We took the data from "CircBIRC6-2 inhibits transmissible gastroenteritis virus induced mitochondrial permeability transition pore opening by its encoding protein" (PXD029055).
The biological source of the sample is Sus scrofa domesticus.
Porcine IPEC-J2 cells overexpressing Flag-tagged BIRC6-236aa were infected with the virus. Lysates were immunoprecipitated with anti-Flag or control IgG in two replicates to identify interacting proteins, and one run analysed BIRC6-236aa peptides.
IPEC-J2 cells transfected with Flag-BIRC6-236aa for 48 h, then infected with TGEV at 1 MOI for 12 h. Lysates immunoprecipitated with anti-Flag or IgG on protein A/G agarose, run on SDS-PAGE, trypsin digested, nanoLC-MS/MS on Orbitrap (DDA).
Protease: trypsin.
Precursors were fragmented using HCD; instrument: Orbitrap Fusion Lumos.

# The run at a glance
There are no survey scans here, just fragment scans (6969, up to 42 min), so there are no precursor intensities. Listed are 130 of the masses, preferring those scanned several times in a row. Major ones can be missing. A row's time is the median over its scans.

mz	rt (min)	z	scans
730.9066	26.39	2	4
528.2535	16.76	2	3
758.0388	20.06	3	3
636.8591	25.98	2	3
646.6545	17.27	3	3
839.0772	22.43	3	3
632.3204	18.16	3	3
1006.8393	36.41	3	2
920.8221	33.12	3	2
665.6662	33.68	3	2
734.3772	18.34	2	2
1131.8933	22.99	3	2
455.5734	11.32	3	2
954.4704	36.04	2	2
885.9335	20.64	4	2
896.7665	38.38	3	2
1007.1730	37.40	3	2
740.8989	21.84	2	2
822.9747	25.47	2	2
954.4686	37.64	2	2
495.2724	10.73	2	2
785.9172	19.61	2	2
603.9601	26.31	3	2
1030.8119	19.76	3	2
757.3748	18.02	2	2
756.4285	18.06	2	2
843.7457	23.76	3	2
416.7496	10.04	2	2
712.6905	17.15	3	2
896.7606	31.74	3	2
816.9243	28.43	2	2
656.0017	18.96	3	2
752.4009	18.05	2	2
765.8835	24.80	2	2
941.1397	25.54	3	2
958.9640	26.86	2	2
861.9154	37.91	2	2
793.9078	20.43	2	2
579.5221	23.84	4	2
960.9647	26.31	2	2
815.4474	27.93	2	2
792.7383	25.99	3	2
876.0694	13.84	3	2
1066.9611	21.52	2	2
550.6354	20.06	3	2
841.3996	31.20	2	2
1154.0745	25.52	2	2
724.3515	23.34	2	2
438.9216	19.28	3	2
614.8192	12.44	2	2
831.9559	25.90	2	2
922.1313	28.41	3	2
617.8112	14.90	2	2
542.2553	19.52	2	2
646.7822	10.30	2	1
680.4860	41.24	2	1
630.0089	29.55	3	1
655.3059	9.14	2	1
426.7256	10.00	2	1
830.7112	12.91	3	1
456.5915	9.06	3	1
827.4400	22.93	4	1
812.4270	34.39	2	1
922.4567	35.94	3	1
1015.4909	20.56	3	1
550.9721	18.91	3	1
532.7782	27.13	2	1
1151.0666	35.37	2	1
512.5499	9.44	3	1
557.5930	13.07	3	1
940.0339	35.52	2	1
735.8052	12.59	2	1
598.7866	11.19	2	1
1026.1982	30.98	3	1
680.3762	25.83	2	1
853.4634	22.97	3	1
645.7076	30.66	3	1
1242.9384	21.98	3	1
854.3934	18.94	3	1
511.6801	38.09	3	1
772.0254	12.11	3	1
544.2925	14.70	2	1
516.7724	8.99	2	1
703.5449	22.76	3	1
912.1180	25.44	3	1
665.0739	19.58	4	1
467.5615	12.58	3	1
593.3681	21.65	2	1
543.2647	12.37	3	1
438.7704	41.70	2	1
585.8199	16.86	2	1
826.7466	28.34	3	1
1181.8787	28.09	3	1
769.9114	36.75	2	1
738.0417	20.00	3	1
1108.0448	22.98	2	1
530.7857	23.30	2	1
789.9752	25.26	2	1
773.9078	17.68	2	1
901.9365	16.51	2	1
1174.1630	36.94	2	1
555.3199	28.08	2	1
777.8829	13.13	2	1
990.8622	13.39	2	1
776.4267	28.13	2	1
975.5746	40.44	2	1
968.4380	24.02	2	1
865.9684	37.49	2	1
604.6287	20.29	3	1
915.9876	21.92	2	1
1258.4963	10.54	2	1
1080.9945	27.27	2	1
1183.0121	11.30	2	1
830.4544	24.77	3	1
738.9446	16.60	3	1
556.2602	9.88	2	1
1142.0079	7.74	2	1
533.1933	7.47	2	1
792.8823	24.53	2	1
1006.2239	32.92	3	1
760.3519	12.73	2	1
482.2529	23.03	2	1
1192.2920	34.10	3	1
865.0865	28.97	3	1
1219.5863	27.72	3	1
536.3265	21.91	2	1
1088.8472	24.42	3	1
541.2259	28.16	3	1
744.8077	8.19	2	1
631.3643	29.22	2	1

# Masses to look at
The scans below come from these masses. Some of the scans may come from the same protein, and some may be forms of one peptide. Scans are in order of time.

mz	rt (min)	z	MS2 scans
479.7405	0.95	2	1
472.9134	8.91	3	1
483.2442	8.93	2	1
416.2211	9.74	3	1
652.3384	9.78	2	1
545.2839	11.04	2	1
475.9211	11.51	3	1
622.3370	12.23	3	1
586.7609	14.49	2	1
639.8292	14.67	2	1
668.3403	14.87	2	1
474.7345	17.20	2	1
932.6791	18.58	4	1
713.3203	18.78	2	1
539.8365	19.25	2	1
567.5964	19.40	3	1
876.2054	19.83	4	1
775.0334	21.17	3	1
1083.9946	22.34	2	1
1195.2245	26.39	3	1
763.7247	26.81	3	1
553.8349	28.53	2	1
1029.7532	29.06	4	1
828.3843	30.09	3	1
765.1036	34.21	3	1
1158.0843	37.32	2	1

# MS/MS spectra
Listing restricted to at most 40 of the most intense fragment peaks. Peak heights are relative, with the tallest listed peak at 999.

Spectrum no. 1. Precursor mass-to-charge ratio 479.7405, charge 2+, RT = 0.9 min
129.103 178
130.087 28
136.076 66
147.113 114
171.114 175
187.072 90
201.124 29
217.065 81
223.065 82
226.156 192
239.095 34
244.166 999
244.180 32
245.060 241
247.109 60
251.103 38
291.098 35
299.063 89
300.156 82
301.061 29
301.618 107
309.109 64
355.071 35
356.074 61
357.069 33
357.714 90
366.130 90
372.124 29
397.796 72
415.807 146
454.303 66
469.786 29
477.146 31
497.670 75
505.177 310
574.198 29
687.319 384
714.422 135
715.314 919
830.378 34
Leading candidate: SQEC(+57.02)LPPK - 65%
From: Ataxin 1-like (ATXN1L, A0A0B8RZR2), if the peptide is right
Fragment assignments: 129.103 y1-H2O, 130.087 y1-NH3, 147.113 y1, 226.156 y2-H2O, 244.166 y2, 454.303 y4, 505.177 b4, 687.319 a6, 715.314 b6

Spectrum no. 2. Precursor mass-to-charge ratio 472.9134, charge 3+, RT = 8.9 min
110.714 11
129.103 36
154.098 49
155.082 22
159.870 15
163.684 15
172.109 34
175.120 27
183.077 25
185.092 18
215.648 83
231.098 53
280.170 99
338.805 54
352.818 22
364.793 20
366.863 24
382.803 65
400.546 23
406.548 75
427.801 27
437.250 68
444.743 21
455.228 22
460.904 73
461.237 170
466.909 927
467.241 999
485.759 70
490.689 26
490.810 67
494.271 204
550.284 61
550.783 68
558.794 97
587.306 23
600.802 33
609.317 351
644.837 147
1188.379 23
Leading candidate: QATENAKDEVRR - 99%
From: Elongation factor 1-gamma (EEF1G, Q29387)
Fragment assignments: 172.109 a2, 175.120 y1, 183.077 b2-NH3, 215.648 y3^2, 231.098 int TE, 280.170 y4^2, 406.548 y10^3, 437.250 y7^2, 466.909 p-H2O^3, 467.241 p-NH3^3, 485.759 y8-NH3^2, 494.271 y8^2, 550.284 y9-NH3^2, 550.783 y9-NH3^2 iso1, 558.794 y9^2, 600.802 y10-NH3^2, 609.317 y10^2, 644.837 y11^2

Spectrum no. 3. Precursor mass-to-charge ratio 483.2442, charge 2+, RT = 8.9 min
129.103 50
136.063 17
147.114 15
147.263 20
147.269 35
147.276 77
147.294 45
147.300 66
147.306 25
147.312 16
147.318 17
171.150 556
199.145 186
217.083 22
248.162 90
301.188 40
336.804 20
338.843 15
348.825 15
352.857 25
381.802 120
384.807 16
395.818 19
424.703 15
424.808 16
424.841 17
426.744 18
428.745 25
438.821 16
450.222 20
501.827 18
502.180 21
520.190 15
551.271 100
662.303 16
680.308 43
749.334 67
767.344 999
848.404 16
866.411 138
Leading candidate: VVSETSDTK - 99%
From: Keratin 18 (KRT18, A0A4X1WBK2) (or a close relative)
Fragment assignments: 129.103 y1-H2O, 147.114 y1, 171.150 a2, 199.145 b2, 217.083 int SE, 248.162 y2, 424.703 y8-H2O^2, 450.222 y4, 551.271 y5, 662.303 y6-H2O, 680.308 y6, 749.334 y7-H2O, 767.344 y7, 848.404 y8-H2O, 866.411 y8

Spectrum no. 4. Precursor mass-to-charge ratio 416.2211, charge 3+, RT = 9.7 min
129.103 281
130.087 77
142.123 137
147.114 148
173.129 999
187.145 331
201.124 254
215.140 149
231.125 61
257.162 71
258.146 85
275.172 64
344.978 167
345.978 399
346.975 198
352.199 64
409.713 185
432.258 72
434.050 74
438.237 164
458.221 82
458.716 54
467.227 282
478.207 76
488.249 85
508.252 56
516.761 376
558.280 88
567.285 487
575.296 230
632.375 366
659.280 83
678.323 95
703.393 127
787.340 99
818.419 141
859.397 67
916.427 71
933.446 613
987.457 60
Leading candidate: ITVDDKHYQK - 99%
From: Alpha-S2-casein (CSN1S2, P02663, Bos taurus), a common contaminant
Fragment assignments: 129.103 y1-H2O, 130.087 y1-NH3, 147.114 y1, 173.129 int TV-CO, 187.145 a2, 201.124 int TV, 215.140 b2, 257.162 y2-H2O, 258.146 y2-NH3, 275.172 y2, 352.199 y5^2, 409.713 y6^2, 438.237 y3, 458.221 y7-H2O^2, 458.716 y7-NH3^2, 467.227 y7^2, 508.252 y8-NH3^2, 516.761 y8^2, 558.280 y9-H2O^2, 567.285 y9^2, 575.296 y4, 703.393 y5, 818.419 y6, 916.427 y7-NH3, 933.446 y7

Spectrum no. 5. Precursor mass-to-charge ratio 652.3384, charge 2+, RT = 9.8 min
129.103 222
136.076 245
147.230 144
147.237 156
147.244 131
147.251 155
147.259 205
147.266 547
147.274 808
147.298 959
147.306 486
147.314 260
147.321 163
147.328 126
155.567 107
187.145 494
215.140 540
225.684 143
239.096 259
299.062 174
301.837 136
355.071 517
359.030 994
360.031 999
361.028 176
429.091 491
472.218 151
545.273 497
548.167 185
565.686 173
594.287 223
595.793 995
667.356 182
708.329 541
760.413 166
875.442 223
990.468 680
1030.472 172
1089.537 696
Compared with scan 4, the neutral mass is about 57.02 Da heavier. Shared peaks include scan 4's b2. Shifted by that mass, divided by the ion's charge: scan 4's y5 to 760.413, y6 to 875.442, y7 to 990.468, y8^2 to 545.273, y9^2 to 595.793.
Leading candidate: ITVDDKH(+57.02)YQK - 50%; or ITVDDK(+57.02)HYQK - 20%
The fragments leave the site open.
From: Alpha-S2-casein (CSN1S2, P02663, Bos taurus), a common contaminant, if the peptide is right
Fragment assignments (best match): 129.103 y1-H2O, 136.076 Imm-Y, 187.145 a2, 215.140 b2, 545.273 y8^2, 595.793 y9^2, 760.413 y5, 875.442 y6, 990.468 y7, 1089.537 y8

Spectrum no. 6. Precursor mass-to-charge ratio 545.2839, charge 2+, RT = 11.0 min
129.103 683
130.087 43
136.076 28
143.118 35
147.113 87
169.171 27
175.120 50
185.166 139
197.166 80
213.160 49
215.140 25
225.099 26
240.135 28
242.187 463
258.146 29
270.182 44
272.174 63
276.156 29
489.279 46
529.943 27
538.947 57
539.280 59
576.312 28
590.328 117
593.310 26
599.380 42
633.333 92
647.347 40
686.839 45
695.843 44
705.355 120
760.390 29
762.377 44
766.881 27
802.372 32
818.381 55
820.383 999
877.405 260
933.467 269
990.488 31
Leading candidate: (+57.02)-VIDDTNVTR - 70%
From: Keratin 18 (KRT18, A0A4X1WBK2) (or a close relative), if the peptide is right
Fragment assignments: 129.103 a1, 175.120 y1, 242.187 a2, 270.182 b2, 489.279 y4, 590.328 y5, 705.355 y6, 802.372 y7-H2O, 820.383 y7, 933.467 y8

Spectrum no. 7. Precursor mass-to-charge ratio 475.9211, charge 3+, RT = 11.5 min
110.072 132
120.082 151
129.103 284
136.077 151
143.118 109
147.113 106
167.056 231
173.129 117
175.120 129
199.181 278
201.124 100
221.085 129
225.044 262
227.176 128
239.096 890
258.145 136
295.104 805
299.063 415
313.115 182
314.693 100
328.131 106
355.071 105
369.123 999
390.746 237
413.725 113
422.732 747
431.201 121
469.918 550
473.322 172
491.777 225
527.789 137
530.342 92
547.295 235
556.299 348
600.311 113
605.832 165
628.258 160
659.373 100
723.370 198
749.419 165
Leading candidate: QSVESDIH(+57.02)GLRK - 65%
From: Keratin 18 (KRT18, A0A4X1WBK2) (or a close relative), if the peptide is right
Fragment assignments: 110.072 Imm-H, 129.103 y1-H2O, 147.113 y1, 390.746 y6^2, 469.918 p-H2O^3, 473.322 y4, 491.777 y8^2, 547.295 y9-H2O^2, 556.299 y9^2, 605.832 y10^2, 628.258 b6-H2O

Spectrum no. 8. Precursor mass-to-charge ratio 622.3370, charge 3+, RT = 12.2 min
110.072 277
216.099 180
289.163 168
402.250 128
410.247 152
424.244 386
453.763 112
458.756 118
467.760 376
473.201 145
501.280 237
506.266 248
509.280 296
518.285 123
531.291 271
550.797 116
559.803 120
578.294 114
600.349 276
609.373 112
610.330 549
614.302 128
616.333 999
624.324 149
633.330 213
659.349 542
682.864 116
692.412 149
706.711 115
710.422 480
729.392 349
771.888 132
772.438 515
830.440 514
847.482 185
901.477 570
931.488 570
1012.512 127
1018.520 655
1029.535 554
Leading candidate: RPELLTHSTTEVTQPR - 99%
From: General transcription factor II-I (A0A8D0HYJ6)
Fragment assignments: 110.072 Imm-H, 424.244 b7^2, 458.756 b8-H2O^2, 467.760 b8^2, 501.280 y4, 509.280 b9-H2O^2, 518.285 b9^2, 559.803 b10-H2O^2, 578.294 y10^2, 600.349 y5, 609.373 b5, 616.333 p-H2O^3, 624.324 b11-H2O^2, 633.330 b11^2, 682.864 b12^2, 692.412 b6-H2O, 710.422 b6, 729.392 y6, 830.440 y7, 847.482 b7, 931.488 y8, 1018.520 y9

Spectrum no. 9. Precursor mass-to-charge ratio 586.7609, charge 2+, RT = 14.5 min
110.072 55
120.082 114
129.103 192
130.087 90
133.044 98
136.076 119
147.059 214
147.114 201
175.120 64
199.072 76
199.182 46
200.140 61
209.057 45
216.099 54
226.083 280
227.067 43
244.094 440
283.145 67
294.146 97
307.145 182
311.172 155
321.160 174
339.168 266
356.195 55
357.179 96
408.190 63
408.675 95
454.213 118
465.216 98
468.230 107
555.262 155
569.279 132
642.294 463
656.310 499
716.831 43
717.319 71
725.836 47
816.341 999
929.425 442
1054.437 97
Leading candidate: ENLC(+71.04)STFC(+57.02)K - 90%
From: Alpha-S2-casein (CSN1S2, P02663, Bos taurus), a common contaminant
Fragment assignments: 120.082 Imm-F, 129.103 y1-H2O, 130.087 y1-NH3, 133.044 Imm-C(cam), 147.114 y1, 216.099 a2, 226.083 b2-H2O, 227.067 b2-NH3, 244.094 b2, 307.145 y2, 339.168 b3-H2O, 357.179 b3, 408.675 y6^2, 454.213 y3, 465.216 y7^2, 555.262 y4, 642.294 y5, 816.341 y6, 929.425 y7

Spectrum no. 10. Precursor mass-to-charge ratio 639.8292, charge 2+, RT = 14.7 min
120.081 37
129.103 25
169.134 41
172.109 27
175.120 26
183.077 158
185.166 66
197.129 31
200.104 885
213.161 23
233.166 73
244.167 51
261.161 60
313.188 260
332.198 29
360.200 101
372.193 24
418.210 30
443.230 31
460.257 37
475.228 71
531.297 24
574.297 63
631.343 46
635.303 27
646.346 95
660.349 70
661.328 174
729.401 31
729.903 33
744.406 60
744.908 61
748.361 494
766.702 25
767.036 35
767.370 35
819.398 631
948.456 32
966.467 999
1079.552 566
Leading candidate: AQIFASSVDNAR - 99%
From: Keratin 18 (KRT18, A0A4X1WBK2) (or a close relative)
Fragment assignments: 120.081 Imm-F, 172.109 a2, 175.120 y1, 183.077 b2-NH3, 200.104 b2, 233.166 int IF-CO, 261.161 int IF, 313.188 b3, 332.198 int IFA, 360.200 y3, 443.230 b4-NH3, 460.257 b4, 475.228 y4, 531.297 b5, 574.297 y5, 661.328 y6, 748.361 y7, 819.398 y8, 948.456 y9-H2O, 966.467 y9, 1079.552 y10

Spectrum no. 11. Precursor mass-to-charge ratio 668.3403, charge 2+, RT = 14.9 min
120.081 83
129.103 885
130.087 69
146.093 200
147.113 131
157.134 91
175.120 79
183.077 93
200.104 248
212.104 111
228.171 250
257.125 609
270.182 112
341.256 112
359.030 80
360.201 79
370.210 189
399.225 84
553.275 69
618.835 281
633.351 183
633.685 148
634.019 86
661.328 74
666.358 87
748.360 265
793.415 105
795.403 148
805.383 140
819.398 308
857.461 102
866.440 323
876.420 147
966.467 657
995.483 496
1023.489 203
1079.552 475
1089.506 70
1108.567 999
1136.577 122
Against scan 10, the neutral mass is about 57.02 Da heavier. Recurring here: that scan's y1, y3, y6, y7, y8, y9 and y10. Moved by the same mass: scan 10's b2 to 257.125, b3 to 370.210.
Leading candidate: (+57.02)-AQIFASSVDNAR - 65%
From: Keratin 18 (KRT18, A0A4X1WBK2) (or a close relative), if the peptide is right
Fragment assignments: 120.081 Imm-F, 175.120 y1, 257.125 b2, 360.201 y3, 370.210 b3, 661.328 y6, 748.360 y7, 819.398 y8, 966.467 y9, 1079.552 y10

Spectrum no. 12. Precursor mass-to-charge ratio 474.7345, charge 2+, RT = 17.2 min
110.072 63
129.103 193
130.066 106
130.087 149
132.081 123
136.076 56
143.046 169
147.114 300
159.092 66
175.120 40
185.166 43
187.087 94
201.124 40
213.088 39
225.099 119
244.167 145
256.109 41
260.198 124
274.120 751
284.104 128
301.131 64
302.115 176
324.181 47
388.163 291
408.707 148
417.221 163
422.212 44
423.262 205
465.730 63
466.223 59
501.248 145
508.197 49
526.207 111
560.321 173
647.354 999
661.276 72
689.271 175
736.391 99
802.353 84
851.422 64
Leading candidate: DWSHYLK - 99%
From: Keratin 18 (KRT18, A0A4X1WBK2) (or a close relative)
Fragment assignments: 110.072 Imm-H, 129.103 y1-H2O, 130.087 y1-NH3, 136.076 Imm-Y, 147.114 y1, 159.092 Imm-W, 225.099 int SH, 260.198 y2, 274.120 a2, 284.104 b2-H2O, 301.131 int HY, 302.115 b2, 324.181 y5^2, 388.163 int SHY, 408.707 y6-NH3^2, 417.221 y6^2, 423.262 y3, 465.730 p-H2O^2, 466.223 p-NH3^2, 501.248 int SHYL, 508.197 b4-H2O, 526.207 b4, 560.321 y4, 647.354 y5, 661.276 a5, 689.271 b5, 802.353 b6

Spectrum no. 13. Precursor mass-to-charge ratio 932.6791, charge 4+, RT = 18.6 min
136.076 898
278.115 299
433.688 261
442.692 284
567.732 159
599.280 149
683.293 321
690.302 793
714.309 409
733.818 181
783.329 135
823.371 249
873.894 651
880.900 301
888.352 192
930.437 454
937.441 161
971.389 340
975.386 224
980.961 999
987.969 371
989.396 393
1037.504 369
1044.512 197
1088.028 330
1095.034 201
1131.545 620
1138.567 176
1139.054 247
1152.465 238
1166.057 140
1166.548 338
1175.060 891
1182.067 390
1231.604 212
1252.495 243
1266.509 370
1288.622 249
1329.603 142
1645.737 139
Leading candidate: TPQNSADC(+71.04)TYNLSSTLTLTSTQYNSHKEYTC(+57.02)K - 70%; or PTQNSADC(+71.04)TYNLSSTLTLTSTQYNSHKEYTC(+57.02)K - 15%
The peaks leave doubt about the order of one residue pair.
Fragment assignments (best match): 136.076 Imm-Y, 278.115 int YN, 599.280 b6, 714.309 b7, 823.371 y13^2, 873.894 y14^2, 888.352 b8, 930.437 y15^2, 971.389 b9-H2O, 980.961 y16^2, 989.396 b9, 1037.504 y17^2, 1088.028 y18^2, 1131.545 y19^2, 1152.465 b10, 1166.057 y20-H2O^2, 1175.060 y20^2, 1231.604 y21^2, 1266.509 b11, 1288.622 y22^2, 1329.603 y10, 1645.737 y13

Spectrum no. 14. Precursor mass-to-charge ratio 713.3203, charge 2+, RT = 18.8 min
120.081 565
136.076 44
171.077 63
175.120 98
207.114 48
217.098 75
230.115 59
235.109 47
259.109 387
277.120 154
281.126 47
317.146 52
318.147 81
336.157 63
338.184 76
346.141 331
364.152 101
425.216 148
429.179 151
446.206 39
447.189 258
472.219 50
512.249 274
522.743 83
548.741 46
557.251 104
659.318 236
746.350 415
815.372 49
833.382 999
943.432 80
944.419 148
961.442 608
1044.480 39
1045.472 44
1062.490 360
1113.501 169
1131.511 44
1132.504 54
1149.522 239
Leading candidate: (+42.01)-SFSTQSSFSSYR - 99%
From: Keratin 18 (KRT18, A0A4X1WBK2) (or a close relative)
Fragment assignments: 120.081 Imm-F, 136.076 Imm-Y, 175.120 y1, 207.114 int FS-CO, 217.098 int FS-H2O, 230.115 int TQ, 235.109 int FS, 259.109 b2-H2O, 277.120 b2, 317.146 int STQ, 336.157 a3, 338.184 y2, 346.141 b3-H2O, 364.152 b3, 425.216 y3, 447.189 b4-H2O, 472.219 y8-H2O^2, 512.249 y4, 522.743 y9-H2O^2, 659.318 y5, 746.350 y6, 815.372 y7-H2O, 833.382 y7, 943.432 y8-H2O, 944.419 y8-NH3, 961.442 y8, 1044.480 y9-H2O, 1045.472 y9-NH3, 1062.490 y9, 1131.511 y10-H2O, 1132.504 y10-NH3, 1149.522 y10

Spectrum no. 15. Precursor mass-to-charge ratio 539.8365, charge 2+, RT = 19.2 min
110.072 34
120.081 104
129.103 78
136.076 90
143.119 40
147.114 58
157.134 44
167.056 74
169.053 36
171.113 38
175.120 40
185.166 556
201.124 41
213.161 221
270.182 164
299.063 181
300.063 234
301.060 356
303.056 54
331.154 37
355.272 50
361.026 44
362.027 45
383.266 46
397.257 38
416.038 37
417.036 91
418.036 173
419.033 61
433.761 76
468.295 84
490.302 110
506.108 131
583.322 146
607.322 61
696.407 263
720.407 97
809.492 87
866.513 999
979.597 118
Leading candidate: VLGLLDAHLK - 99%
From: Elongation factor 1-gamma (EEF1G, Q29387)
Fragment assignments: 110.072 Imm-H, 129.103 y1-H2O, 143.119 int LG-CO, 147.114 y1, 171.113 int LG, 185.166 a2, 213.161 b2, 270.182 b3, 355.272 a4, 383.266 b4, 397.257 y3, 433.761 y8^2, 468.295 y4, 490.302 y9^2, 583.322 y5, 696.407 y6, 809.492 y7, 866.513 y8, 979.597 y9

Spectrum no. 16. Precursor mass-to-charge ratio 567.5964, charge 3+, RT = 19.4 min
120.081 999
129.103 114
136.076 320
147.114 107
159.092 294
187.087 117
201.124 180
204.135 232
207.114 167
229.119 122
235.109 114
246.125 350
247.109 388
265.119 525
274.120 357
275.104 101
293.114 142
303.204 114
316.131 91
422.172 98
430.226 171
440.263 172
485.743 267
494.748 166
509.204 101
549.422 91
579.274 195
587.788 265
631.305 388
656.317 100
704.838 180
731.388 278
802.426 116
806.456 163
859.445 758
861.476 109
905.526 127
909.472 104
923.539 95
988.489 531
Leading candidate: EYFSWEGAYQHVGK - 99%
From: Elongation factor 1-gamma (EEF1G, Q29387)
Fragment assignments: 120.081 Imm-F, 129.103 y1-H2O, 136.076 Imm-Y, 147.114 y1, 159.092 Imm-W, 204.135 y2, 207.114 int FS-CO, 235.109 int FS, 246.125 int SW-CO, 265.119 a2, 274.120 int SW, 275.104 b2-H2O, 293.114 b2, 303.204 y3, 316.131 int WE, 422.172 b3-H2O, 430.226 y8^2, 440.263 y4, 485.743 y9-H2O^2, 494.748 y9^2, 509.204 b4-H2O, 579.274 y10-NH3^2, 587.788 y10^2, 631.305 y11^2, 704.838 y12^2, 731.388 y6, 802.426 y7, 859.445 y8, 988.489 y9

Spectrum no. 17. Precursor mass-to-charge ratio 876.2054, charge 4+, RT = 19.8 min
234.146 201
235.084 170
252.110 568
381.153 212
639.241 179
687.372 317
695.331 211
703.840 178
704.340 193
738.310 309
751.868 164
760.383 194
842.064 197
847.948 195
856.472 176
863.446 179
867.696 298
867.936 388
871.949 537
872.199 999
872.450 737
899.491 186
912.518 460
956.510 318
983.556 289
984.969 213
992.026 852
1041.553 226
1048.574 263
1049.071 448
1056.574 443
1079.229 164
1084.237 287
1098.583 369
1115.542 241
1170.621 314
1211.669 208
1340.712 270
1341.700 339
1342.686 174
Leading candidate: NHEEEVKGLQNQIANSGLTVELDAPKPQDLSK - 90%
From: Keratin 18 (KRT18, A0A4X1WBK2) (or a close relative)
Fragment assignments: 234.146 y2, 235.084 b2-NH3, 252.110 b2, 381.153 b3, 639.241 b5, 687.372 y6, 695.331 b12-NH3^2, 703.840 b12^2, 704.340 b12^2 iso1, 738.310 b6, 751.868 b13-NH3^2, 760.383 b13^2, 871.949 p-NH3^4, 872.199 p-NH3^4 iso1, 872.450 p-NH3^4 iso2, 899.491 y17^2, 912.518 y8, 956.510 y18^2, 983.556 y9, 992.026 y19^2, 1048.574 y20^2, 1049.071 y20^2 iso1, 1084.237 y30^3, 1098.583 y10, 1211.669 y11, 1340.712 y12

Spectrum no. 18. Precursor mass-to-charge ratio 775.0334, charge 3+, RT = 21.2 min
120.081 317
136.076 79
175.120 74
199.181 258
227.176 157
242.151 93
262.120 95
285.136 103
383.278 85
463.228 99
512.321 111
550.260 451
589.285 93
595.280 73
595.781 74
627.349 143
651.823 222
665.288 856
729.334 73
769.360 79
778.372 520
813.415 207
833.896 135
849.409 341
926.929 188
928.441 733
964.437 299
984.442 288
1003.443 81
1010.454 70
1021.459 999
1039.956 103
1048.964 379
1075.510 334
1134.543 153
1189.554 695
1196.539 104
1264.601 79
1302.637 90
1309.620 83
Leading candidate: RLLEDGEDFNLGDALDSSNSR - 99%
From: Keratin 18 (KRT18, A0A4X1WBK2) (or a close relative)
Fragment assignments: 120.081 Imm-F, 175.120 y1, 199.181 int LL-CO, 227.176 int LL, 262.120 int FN, 383.278 b3, 463.228 y4, 512.321 b4, 550.260 y5, 595.280 b10^2, 595.781 b10^2 iso1, 627.349 b5, 651.823 b11^2, 665.288 y6, 729.334 b13-NH3^2, 769.360 p-NH3^3, 778.372 y7, 813.415 b7, 849.409 y8, 928.441 b8, 964.437 y9, 1003.443 y10-H2O, 1021.459 y10, 1075.510 b9, 1134.543 y11, 1189.554 b10, 1302.637 b11

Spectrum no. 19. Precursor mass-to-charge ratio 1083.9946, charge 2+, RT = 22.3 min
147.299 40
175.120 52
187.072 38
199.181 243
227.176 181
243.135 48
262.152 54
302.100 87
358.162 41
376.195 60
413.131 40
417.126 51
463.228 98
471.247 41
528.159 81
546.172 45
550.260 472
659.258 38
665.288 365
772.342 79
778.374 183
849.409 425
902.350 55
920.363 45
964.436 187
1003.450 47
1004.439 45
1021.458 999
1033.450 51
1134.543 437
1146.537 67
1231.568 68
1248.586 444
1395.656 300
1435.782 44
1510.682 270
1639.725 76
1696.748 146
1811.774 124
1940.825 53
Relative to scan 18, the neutral mass is about 156.10 Da lighter. The peaks in common include that scan's y4, y5, y6, y7, y8, y9, y10 and y11. Shifted by that mass: scan 18's b3 to 227.176 (b2 here), b5 to 471.247 (b4 here), b8 to 772.342 (b7 here), b10 to 1033.450 (b9 here), b11 to 1146.537 (b10 here).
Leading candidate: LLEDGEDFNLGDALDSSNSR - 99%
From: Keratin 18 (KRT18, A0A4X1WBK2) (or a close relative)
Fragment assignments: 175.120 y1, 187.072 int GE, 199.181 a2, 227.176 b2, 243.135 int LE, 262.152 y2, 302.100 int EDG, 358.162 int LED, 376.195 y3, 417.126 int DGED, 463.228 y4, 471.247 b4, 550.260 y5, 665.288 y6, 772.342 b7, 778.374 y7, 849.409 y8, 964.436 y9, 1003.450 y10-H2O, 1004.439 y10-NH3, 1021.458 y10, 1033.450 b9, 1134.543 y11, 1146.537 b10, 1231.568 y12-NH3, 1248.586 y12, 1395.656 y13, 1510.682 y14, 1639.725 y15, 1696.748 y16, 1811.774 y17, 1940.825 y18

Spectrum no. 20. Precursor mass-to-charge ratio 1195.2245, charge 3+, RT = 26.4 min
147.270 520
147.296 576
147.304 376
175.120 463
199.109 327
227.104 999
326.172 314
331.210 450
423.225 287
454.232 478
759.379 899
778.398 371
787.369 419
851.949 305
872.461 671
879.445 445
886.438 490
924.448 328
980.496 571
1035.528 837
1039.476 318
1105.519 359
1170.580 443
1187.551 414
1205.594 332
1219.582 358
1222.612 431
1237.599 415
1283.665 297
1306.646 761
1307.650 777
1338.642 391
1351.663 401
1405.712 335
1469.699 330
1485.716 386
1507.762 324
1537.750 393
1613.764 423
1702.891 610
Leading candidate: GLIDHQTYLELSEQEC(+57.02)EWEEITTSSSDGVVK as its M+1 isotope - 85%
From: Plectin (A0A8D0NHE9)
Fragment assignments: 778.398 y8, 879.445 y9, 980.496 y10, 1170.580 b10, 1205.594 y12-NH3, 1222.612 y12, 1283.665 b11, 1351.663 y13, 1537.750 y14

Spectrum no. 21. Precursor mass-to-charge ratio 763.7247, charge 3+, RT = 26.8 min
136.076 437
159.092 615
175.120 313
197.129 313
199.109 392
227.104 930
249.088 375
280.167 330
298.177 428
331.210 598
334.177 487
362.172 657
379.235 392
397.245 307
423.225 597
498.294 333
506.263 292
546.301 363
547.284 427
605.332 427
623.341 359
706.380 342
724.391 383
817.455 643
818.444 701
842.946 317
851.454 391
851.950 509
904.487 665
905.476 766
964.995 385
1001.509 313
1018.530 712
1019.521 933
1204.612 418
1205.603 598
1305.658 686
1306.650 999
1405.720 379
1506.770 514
Leading candidate: (+27.99)-GYLPEPVTVTWNSGTLTNGVR - 80%
Fragment assignments: 136.076 Imm-Y, 159.092 Imm-W, 175.120 y1, 249.088 b2, 280.167 int PVT-H2O, 298.177 int PVT, 331.210 y3, 334.177 a3, 362.172 b3, 397.245 int PVTV, 423.225 int PEPV, 498.294 int PVTVT, 546.301 y5, 623.341 int PEPVTV, 817.455 y8, 842.946 y16-NH3^2, 851.454 y16^2, 851.950 y16^2 iso1, 904.487 y9, 1001.509 y10-NH3, 1018.530 y10, 1204.612 y11, 1305.658 y12

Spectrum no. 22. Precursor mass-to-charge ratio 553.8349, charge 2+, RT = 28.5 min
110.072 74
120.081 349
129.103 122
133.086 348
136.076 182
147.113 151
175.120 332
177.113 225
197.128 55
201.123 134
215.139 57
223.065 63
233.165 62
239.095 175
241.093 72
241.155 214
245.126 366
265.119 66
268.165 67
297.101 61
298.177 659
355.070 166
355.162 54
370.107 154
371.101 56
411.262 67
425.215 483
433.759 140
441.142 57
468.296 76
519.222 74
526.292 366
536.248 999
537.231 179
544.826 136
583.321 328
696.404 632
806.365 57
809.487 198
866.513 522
Relative to scan 15, this peptide measures about 28.00 Da heavier. Recurring here: scan 15's y1, y4, y5, y6, y7, y8 and y8^2. Shifted by that mass: scan 15's b2 to 241.155, b3 to 298.177, b4 to 411.262.
Leading candidate: (+27.99)-VLGLLDAHLK - 80%
From: Elongation factor 1-gamma (EEF1G, Q29387), if the peptide is right
Fragment assignments: 110.072 Imm-H, 129.103 y1-H2O, 147.113 y1, 241.155 b2, 298.177 b3, 411.262 b4, 433.759 y8^2, 468.296 y4, 544.826 p-H2O^2, 583.321 y5, 696.404 y6, 809.487 y7, 866.513 y8

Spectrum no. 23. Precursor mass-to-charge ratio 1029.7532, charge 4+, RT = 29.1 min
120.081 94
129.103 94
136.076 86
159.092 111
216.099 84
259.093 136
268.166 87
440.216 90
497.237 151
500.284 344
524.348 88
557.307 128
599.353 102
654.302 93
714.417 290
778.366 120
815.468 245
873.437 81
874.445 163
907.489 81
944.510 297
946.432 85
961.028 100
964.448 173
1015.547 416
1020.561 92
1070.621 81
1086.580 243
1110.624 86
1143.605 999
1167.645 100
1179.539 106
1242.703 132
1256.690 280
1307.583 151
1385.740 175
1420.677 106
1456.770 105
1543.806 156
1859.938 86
Leading candidate: not identified

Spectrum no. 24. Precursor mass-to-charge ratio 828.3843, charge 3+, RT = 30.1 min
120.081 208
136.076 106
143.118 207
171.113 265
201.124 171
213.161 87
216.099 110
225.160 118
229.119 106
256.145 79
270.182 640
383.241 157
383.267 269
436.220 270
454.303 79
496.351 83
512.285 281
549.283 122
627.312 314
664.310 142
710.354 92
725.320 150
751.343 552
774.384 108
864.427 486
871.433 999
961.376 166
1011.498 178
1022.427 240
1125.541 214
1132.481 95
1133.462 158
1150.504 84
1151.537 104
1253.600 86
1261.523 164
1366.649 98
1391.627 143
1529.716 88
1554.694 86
Leading candidate: GLPWSC(+57.02)SVEDVQNFLSDC(+57.02)TIR - 90%
From: Heterogeneous nuclear ribonucleoprotein F (HNRNPF, A0A4X1U2Y8)
Fragment assignments: 120.081 Imm-F, 143.118 a2, 171.113 b2, 549.283 y4, 664.310 y5, 751.343 y6, 864.427 y7, 1011.498 y8, 1125.541 y9, 1253.600 y10

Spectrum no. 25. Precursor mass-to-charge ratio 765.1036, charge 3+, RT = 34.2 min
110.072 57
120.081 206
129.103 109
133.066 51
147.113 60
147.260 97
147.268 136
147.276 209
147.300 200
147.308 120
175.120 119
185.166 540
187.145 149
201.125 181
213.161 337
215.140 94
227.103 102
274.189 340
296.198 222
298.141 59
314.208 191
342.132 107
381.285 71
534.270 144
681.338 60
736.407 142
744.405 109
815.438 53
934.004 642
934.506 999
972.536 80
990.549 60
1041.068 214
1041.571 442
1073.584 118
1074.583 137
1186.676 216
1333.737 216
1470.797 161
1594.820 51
Leading candidate: LVTLPEAVHFLTEIEVLDVR - 99%
From: Leucine-rich repeat flightless-interacting protein 1 (FLII, A0A0B8RTP4)
Fragment assignments: 110.072 Imm-H, 120.081 Imm-F, 175.120 y1, 185.166 a2, 187.145 int TL-CO, 201.125 int VT, 213.161 b2, 215.140 int TL, 227.103 int PE, 274.189 y2, 296.198 b3-H2O, 298.141 int PEA, 314.208 b3, 534.270 int PEAVH, 681.338 int PEAVHF, 934.004 y16^2, 934.506 y16^2 iso1, 972.536 y8, 990.549 y17^2, 1041.068 y18^2, 1041.571 y18^2 iso1, 1073.584 y9, 1074.583 y9 iso1, 1186.676 y10, 1333.737 y11, 1470.797 y12

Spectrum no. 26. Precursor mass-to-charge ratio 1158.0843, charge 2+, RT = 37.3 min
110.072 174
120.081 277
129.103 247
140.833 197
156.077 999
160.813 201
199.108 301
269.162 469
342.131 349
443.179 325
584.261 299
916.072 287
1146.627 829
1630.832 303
Leading candidate: TPEDLEENQILEDIFFILH - 90%
From: Protein hinderin isoform X1 (A0A480YWU0)
Fragment assignments: 110.072 Imm-H, 120.081 Imm-F, 156.077 y1, 199.108 b2, 269.162 y2, 342.131 int PED, 443.179 b4, 584.261 int PEDLE, 1146.627 y9

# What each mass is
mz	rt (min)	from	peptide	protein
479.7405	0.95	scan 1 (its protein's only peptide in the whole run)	SQEC(+57.02)LPPK (uncertain)	ATXN1L, if the peptide is right (rests on one peptide)
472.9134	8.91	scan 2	QATENAKDEVRR	EEF1G
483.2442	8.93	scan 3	VVSETSDTK	KRT18 (or a close relative)
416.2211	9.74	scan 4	ITVDDKHYQK	CSN1S2 of Bos taurus, a contaminant
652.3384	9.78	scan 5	ITVDDKH(+57.02)YQK (uncertain)	CSN1S2 of Bos taurus, a contaminant, if the peptide is right
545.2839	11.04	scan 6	(+57.02)-VIDDTNVTR (uncertain)	KRT18 (or a close relative), if the peptide is right
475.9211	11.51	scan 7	QSVESDIH(+57.02)GLRK (uncertain)	KRT18 (or a close relative), if the peptide is right
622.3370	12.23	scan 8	RPELLTHSTTEVTQPR	General transcription factor II-I (A0A8D0HYJ6)
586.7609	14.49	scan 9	ENLC(+71.04)STFC(+57.02)K	CSN1S2 of Bos taurus, a contaminant
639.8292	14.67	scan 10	AQIFASSVDNAR	KRT18 (or a close relative)
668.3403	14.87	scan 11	(+57.02)-AQIFASSVDNAR (uncertain)	KRT18 (or a close relative), if the peptide is right
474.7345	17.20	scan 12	DWSHYLK	KRT18 (or a close relative)
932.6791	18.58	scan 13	TPQNSADC(+71.04)TYNLSSTLTLTSTQYNSHKEYTC(+57.02)K (uncertain)	-
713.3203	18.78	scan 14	(+42.01)-SFSTQSSFSSYR	KRT18 (or a close relative)
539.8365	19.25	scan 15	VLGLLDAHLK	EEF1G
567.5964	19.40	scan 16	EYFSWEGAYQHVGK	EEF1G
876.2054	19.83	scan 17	NHEEEVKGLQNQIANSGLTVELDAPKPQDLSK	KRT18 (or a close relative)
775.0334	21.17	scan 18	RLLEDGEDFNLGDALDSSNSR	KRT18 (or a close relative)
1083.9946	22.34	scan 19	LLEDGEDFNLGDALDSSNSR	KRT18 (or a close relative)
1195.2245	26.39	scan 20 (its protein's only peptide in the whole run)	GLIDHQTYLELSEQEC(+57.02)EWEEITTSSSDGVVK as its M+1 isotope	Plectin (A0A8D0NHE9) (rests on one peptide)
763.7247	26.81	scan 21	(+27.99)-GYLPEPVTVTWNSGTLTNGVR (uncertain)	-
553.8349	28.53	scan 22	(+27.99)-VLGLLDAHLK (uncertain)	EEF1G, if the peptide is right
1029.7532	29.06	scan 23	unknown	-
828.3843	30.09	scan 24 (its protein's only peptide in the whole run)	GLPWSC(+57.02)SVEDVQNFLSDC(+57.02)TIR	HNRNPF (rests on one peptide)
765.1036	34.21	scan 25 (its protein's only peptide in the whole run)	LVTLPEAVHFLTEIEVLDVR	FLII (rests on one peptide)
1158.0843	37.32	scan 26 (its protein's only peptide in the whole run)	TPEDLEENQILEDIFFILH	Protein hinderin isoform X1 (A0A480YWU0) (rests on one peptide)

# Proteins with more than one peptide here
- Scans 2, 15 and 16: 3 peptides of Elongation factor 1-gamma (EEF1G, Q29387). These scans cover residues 121-142 and 410-423 of its 432 residues. Scan 22 may belong here too.
- Scans 3, 10, 12, 14, 17, 18 and 19: 7 peptides of Keratin 18 (KRT18, A0A4X1WBK2). These scans cover residues 2-13, 118-124, 131-142, 209-240, 375-395 and 411-419 of its 423 residues. Scans 6, 7 and 11 may belong here too.
- Scans 4 and 9: 2 peptides of Alpha-S2-casein (CSN1S2, P02663, Bos taurus), a common contaminant. These scans cover residues 48-56 and 86-95 of its 222 residues. Scan 5 may belong here too.